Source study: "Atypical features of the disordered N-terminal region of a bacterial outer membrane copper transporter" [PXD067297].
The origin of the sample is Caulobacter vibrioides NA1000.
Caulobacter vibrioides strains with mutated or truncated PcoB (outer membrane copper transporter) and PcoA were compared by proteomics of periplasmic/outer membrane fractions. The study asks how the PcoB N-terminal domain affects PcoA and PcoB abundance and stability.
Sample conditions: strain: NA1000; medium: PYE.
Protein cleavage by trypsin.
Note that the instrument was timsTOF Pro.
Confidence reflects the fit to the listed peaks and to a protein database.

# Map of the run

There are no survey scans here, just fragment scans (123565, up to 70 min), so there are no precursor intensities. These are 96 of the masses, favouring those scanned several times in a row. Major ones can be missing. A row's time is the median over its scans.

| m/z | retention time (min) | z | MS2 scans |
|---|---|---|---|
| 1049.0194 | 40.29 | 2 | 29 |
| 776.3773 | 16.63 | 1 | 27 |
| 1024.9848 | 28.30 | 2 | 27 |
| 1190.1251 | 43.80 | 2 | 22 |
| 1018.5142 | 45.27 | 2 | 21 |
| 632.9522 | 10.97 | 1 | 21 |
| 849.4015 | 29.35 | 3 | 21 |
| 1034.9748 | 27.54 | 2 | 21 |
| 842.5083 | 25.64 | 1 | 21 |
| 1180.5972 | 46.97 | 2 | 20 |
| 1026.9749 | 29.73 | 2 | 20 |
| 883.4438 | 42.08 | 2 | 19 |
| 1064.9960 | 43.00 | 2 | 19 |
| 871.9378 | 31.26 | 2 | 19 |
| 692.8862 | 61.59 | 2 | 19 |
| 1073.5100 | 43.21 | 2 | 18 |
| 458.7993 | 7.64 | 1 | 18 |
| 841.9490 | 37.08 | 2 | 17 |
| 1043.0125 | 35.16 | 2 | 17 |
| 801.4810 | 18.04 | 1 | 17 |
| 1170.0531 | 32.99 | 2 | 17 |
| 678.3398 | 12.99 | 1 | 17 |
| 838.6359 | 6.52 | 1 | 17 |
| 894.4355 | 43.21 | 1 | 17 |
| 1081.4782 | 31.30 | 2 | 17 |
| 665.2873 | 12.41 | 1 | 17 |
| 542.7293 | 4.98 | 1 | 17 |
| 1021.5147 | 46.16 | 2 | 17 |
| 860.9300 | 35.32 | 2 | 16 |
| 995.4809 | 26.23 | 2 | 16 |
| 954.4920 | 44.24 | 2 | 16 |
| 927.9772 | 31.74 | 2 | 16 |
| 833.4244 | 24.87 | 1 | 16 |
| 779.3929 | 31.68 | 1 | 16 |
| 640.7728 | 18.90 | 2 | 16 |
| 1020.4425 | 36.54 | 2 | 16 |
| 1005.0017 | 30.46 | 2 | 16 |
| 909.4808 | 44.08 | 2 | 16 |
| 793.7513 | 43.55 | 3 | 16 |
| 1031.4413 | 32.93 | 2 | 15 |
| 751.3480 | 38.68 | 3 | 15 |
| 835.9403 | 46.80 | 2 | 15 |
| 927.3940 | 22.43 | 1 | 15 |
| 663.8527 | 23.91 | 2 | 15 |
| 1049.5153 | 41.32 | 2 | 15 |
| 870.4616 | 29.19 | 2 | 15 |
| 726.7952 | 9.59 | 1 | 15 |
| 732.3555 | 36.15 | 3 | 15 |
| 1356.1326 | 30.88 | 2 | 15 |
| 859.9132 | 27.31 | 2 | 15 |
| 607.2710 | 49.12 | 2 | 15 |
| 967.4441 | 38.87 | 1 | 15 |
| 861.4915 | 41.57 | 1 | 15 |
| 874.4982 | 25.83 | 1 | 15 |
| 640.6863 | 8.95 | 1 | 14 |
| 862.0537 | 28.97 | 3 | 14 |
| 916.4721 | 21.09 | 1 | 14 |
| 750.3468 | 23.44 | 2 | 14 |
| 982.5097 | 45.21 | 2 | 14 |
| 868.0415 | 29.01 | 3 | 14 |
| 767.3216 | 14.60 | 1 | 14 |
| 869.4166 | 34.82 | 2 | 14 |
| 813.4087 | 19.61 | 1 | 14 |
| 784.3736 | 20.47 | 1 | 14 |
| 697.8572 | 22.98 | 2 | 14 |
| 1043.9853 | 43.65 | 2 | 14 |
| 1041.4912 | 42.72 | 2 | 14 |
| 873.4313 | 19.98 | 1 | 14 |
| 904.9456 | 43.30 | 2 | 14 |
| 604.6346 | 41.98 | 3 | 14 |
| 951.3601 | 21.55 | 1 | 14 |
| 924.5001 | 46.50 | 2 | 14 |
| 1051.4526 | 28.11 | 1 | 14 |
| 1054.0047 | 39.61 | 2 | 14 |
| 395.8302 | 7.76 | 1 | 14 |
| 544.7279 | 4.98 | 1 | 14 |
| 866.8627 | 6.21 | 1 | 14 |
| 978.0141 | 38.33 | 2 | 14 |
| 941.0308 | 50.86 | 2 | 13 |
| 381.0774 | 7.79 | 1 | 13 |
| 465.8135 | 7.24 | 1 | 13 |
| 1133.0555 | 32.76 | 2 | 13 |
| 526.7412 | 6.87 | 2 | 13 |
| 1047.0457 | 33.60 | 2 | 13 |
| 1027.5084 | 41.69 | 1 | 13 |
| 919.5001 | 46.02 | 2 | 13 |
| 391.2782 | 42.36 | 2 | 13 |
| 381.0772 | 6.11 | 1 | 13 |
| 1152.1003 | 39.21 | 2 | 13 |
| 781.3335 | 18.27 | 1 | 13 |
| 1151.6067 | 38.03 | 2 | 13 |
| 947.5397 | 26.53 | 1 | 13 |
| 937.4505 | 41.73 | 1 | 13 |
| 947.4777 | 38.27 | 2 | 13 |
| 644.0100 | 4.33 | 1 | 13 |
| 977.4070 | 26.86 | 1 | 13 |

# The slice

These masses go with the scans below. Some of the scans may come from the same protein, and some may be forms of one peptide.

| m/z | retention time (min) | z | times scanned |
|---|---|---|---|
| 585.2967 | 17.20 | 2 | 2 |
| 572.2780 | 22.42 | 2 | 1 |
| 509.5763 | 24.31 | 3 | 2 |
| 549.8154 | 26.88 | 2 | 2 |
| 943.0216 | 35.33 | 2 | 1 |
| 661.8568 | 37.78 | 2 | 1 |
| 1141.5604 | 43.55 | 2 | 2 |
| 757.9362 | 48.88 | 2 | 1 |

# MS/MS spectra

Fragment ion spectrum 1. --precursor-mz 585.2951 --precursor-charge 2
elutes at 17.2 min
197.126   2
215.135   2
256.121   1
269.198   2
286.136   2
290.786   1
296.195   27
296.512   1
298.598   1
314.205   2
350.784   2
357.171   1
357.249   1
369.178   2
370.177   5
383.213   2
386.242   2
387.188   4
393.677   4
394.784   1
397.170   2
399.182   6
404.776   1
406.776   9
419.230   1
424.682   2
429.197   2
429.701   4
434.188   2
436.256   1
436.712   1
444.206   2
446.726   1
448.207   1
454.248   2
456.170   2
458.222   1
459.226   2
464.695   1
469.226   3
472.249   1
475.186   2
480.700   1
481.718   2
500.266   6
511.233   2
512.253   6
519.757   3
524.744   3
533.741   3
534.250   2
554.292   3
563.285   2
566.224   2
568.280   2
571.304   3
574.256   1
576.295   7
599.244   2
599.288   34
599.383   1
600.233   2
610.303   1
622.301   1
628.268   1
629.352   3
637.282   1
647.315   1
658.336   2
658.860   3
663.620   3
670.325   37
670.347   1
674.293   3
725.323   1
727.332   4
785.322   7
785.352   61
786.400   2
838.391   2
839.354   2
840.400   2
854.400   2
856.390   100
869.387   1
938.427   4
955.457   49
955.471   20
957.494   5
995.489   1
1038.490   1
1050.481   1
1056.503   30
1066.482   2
What it could be: {"ITVADASEAHR": 0.99}
From: prephenate dehydrogenase (CCNA_02307, A0A0H3CA35)
Fragment matches:
197.126,b2-18
286.136,int VAD
296.195,b3-18
314.205,b3
383.213,y3
387.188,int TVAD
469.226,y9-18^2
500.266,b5
512.253,y4
519.757,y10-18^2
571.304,b6
576.295,p-18^2
599.288,y5
658.336,b7
670.325,y6
785.352,y7
838.391,y8-18
839.354,y8-17
840.400,b9-18
856.390,y8
938.427,y9-17
955.457,y9
995.489,b10
1038.490,y10-18
1056.503,y10

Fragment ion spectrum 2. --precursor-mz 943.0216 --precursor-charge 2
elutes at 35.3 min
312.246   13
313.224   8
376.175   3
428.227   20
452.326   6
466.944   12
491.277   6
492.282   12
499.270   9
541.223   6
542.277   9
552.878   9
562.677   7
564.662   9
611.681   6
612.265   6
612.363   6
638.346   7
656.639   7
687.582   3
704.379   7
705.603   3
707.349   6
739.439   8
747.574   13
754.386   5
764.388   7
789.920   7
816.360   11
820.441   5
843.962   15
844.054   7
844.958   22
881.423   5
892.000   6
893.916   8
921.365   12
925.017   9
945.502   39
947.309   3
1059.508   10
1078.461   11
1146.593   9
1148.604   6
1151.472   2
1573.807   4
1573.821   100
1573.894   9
What it could be: {"VVIPAMKPGATLTDVGSTK": 0.90}
From: prephenate dehydrogenase (CCNA_02307, A0A0H3CA35)
Fragment matches:
428.227,int PAMK
491.277,y5
707.349,y7
739.439,b7
820.441,y8
843.962,y17^2
1146.593,y12
1573.821,y16

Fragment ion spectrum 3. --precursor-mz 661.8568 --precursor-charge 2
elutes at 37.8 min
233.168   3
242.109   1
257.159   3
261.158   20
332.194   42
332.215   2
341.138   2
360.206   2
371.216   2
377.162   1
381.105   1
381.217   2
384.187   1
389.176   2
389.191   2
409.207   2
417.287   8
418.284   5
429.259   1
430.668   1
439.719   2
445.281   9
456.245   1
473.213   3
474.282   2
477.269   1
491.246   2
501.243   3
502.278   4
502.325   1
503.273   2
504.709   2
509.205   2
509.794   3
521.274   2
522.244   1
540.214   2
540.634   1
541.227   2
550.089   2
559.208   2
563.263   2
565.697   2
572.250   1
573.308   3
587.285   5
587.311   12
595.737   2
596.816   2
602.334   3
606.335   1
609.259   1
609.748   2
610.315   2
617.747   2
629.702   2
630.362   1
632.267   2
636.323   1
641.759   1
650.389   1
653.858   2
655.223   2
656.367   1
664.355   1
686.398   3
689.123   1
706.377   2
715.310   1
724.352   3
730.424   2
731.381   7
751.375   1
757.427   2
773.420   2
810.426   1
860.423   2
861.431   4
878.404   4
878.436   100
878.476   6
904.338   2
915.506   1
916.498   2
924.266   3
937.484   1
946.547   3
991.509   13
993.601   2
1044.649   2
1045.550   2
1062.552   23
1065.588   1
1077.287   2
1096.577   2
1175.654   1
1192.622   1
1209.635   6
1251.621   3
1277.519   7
What it could be: {"IFAIPGHPIAGTE": 0.99}
From: prephenate dehydrogenase (CCNA_02307, A0A0H3CA35)
Fragment matches:
233.168,a2
261.158,b2
332.194,b3
377.162,y4
389.191,int PGHP
417.287,a4
439.719,y9^2
445.281,b4
502.278,int PGHPI
573.308,int PGHPIA
587.311,y6
724.352,y7
860.423,y9-18
878.436,y9
946.547,b9
991.509,y10
1062.552,y11
1175.654,b12
1209.635,y12

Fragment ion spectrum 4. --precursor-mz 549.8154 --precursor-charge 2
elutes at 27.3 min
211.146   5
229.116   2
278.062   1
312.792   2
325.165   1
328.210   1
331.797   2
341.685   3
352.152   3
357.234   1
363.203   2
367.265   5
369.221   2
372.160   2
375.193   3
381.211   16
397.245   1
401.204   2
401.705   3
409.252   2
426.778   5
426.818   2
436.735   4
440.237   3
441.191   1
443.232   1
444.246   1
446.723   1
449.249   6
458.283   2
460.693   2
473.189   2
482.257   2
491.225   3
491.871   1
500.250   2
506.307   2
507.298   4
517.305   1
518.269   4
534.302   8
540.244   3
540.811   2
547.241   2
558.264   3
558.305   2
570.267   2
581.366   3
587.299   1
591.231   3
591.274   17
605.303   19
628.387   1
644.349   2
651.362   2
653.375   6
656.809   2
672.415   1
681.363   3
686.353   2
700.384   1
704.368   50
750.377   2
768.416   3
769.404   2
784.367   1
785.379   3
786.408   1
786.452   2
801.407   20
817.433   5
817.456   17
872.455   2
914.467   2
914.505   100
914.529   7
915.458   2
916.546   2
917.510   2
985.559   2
What it could be: {"LAPLVSHFSK": 0.99}
From: CopY/TcrY family transcriptional repressor (CCNA_01712, A0A0H3C8M5)
Fragment matches:
363.203,y3-18
381.211,y3
397.245,int PLVS
449.249,y8-17^2
518.269,y4
534.302,int PLVSH
540.811,p-18^2
581.366,b6
587.299,y5-18
605.303,y5
686.353,y6-18
704.368,y6
817.456,y7
914.505,y8
985.559,y9

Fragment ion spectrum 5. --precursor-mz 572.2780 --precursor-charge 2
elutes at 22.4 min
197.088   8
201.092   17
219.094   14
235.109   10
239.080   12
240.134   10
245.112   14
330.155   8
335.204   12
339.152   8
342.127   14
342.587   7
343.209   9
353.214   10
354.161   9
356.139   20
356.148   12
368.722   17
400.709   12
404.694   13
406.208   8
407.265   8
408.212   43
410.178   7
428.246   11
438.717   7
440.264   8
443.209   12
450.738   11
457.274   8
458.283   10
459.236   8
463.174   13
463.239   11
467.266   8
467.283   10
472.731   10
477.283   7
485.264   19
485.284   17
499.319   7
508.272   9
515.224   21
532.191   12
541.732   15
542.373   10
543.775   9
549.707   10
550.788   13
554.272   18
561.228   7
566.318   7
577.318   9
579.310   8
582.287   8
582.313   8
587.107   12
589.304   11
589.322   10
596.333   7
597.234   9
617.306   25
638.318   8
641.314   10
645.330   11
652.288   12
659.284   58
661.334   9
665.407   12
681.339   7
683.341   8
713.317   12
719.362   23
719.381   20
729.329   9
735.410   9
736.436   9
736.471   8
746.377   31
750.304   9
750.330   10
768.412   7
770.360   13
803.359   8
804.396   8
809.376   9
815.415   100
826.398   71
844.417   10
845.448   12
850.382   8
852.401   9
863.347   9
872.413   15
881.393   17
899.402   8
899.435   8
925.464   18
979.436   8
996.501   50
What it could be: {"EKLNPEDVAE": 0.95}
From: CopY/TcrY family transcriptional repressor (CCNA_01712, A0A0H3C8M5)
Fragment matches:
219.094,y2
240.134,b2-18
342.127,int PED
353.214,b3-18
404.694,b7-18^2
457.274,a4
463.239,b8^2
467.266,b4-18
485.264,b4
582.313,b5
659.284,y6
809.376,b7-17
826.398,b7
925.464,b8
996.501,b9

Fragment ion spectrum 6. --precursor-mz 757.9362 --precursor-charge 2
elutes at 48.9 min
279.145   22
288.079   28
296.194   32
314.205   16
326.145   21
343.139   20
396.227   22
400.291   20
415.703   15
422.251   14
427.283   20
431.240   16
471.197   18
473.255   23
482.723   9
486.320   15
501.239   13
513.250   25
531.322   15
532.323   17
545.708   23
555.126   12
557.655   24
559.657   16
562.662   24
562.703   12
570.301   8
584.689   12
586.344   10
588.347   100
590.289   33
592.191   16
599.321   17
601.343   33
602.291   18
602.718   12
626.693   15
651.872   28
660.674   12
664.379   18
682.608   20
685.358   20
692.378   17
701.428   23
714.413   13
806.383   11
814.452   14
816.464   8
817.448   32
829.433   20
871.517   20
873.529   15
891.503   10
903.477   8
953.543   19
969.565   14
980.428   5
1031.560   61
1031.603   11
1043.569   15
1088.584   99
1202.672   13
What it could be: {"LTVIGC[Carbamidomethyl]GLIGGSVIR": 0.90}
From: prephenate dehydrogenase (CCNA_02307, A0A0H3CA35)
Fragment matches:
296.194,b3-18
314.205,b3
427.283,b4
531.322,y5
588.347,y6
601.343,y12^2
701.428,y7
814.452,b8
1031.560,y10
1088.584,y11

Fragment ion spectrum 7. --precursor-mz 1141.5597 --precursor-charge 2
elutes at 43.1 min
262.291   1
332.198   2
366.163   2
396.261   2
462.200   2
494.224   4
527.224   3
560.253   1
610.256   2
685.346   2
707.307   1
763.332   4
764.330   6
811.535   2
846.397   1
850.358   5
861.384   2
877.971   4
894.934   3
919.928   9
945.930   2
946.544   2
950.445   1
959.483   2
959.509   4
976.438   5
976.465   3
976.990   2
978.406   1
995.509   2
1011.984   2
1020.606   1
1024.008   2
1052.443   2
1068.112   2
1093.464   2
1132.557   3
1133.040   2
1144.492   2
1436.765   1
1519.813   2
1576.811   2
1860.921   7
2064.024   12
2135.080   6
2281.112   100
Against scan 3, the neutral mass is about 959.41 Da heavier. Shared peaks include scan 3's b3 and b9. Moved by the same mass: scan 3's b12 to 2135.080 (b22 here).
What it could be: {"IFAIPGHPIAGTEQSGPDAGFAE": 0.90}
From: prephenate dehydrogenase (CCNA_02307, A0A0H3CA35)
Fragment matches:
332.198,b3
366.163,y3
494.224,y5
763.332,y8
850.358,y9
894.934,b18^2
946.544,b9
978.406,y10
1024.008,b21-17^2
1132.557,p-18^2
1133.040,p-17^2
1519.813,b15
1576.811,b16
2064.024,b21
2135.080,b22

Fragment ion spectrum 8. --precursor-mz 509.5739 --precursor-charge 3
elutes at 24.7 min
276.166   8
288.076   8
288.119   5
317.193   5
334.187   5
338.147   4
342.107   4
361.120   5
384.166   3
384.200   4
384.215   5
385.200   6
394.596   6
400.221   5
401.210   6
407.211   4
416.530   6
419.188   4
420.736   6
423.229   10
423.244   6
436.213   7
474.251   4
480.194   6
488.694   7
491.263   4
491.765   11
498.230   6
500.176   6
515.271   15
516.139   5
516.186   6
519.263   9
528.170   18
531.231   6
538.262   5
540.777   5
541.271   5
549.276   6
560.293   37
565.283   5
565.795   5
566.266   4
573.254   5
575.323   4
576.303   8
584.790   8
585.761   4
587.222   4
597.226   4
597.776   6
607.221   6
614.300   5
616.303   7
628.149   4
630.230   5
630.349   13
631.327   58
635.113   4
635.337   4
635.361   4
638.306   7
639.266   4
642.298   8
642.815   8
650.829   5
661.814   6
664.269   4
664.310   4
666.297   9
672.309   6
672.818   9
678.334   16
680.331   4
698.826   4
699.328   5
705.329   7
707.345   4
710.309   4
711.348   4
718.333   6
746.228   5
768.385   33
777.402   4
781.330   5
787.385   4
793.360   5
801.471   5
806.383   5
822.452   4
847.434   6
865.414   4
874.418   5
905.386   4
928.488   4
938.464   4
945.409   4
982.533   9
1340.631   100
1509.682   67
What it could be: {"WGDADTLHAHFTR": 0.99}
From: prephenate dehydrogenase (CCNA_02307, A0A0H3CA35)
Fragment matches:
276.166,y2
288.119,int ADT
423.229,y3
491.765,y8^2
549.276,y9^2
560.293,y4
584.790,y10^2
614.300,y5-17
631.327,y5
642.298,y11^2
661.814,y12-18^2
768.385,y6
982.533,y8
1340.631,y12

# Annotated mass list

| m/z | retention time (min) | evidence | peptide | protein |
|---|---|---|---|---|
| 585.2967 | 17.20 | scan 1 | ITVADASEAHR | prephenate dehydrogenase (A0A0H3CA35) |
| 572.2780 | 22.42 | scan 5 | EKLNPEDVAE | CopY/TcrY family transcriptional repressor (A0A0H3C8M5) |
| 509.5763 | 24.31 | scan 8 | WGDADTLHAHFTR | prephenate dehydrogenase (A0A0H3CA35) |
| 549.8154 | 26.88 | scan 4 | LAPLVSHFSK | CopY/TcrY family transcriptional repressor (A0A0H3C8M5) |
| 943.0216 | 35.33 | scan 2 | VVIPAMKPGATLTDVGSTK | prephenate dehydrogenase (A0A0H3CA35) |
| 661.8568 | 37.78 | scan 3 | IFAIPGHPIAGTE | prephenate dehydrogenase (A0A0H3CA35) |
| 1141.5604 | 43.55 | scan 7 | IFAIPGHPIAGTEQSGPDAGFAE | prephenate dehydrogenase (A0A0H3CA35) |
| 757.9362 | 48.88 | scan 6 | LTVIGC[Carbamidomethyl]GLIGGSVIR | prephenate dehydrogenase (A0A0H3CA35) |

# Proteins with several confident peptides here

- Scans 1, 2, 3, 6, 7 and 8: 6 peptides of prephenate dehydrogenase (CCNA_02307, A0A0H3CA35). These scans cover residues 11-25, 36-46, 87-105, 120-142 and 273-285 of its 312 residues.
- Scans 4 and 5: 2 peptides of CopY/TcrY family transcriptional repressor (CCNA_01712, A0A0H3C8M5). These scans cover residues 95-104 and 106-115 of its 127 residues.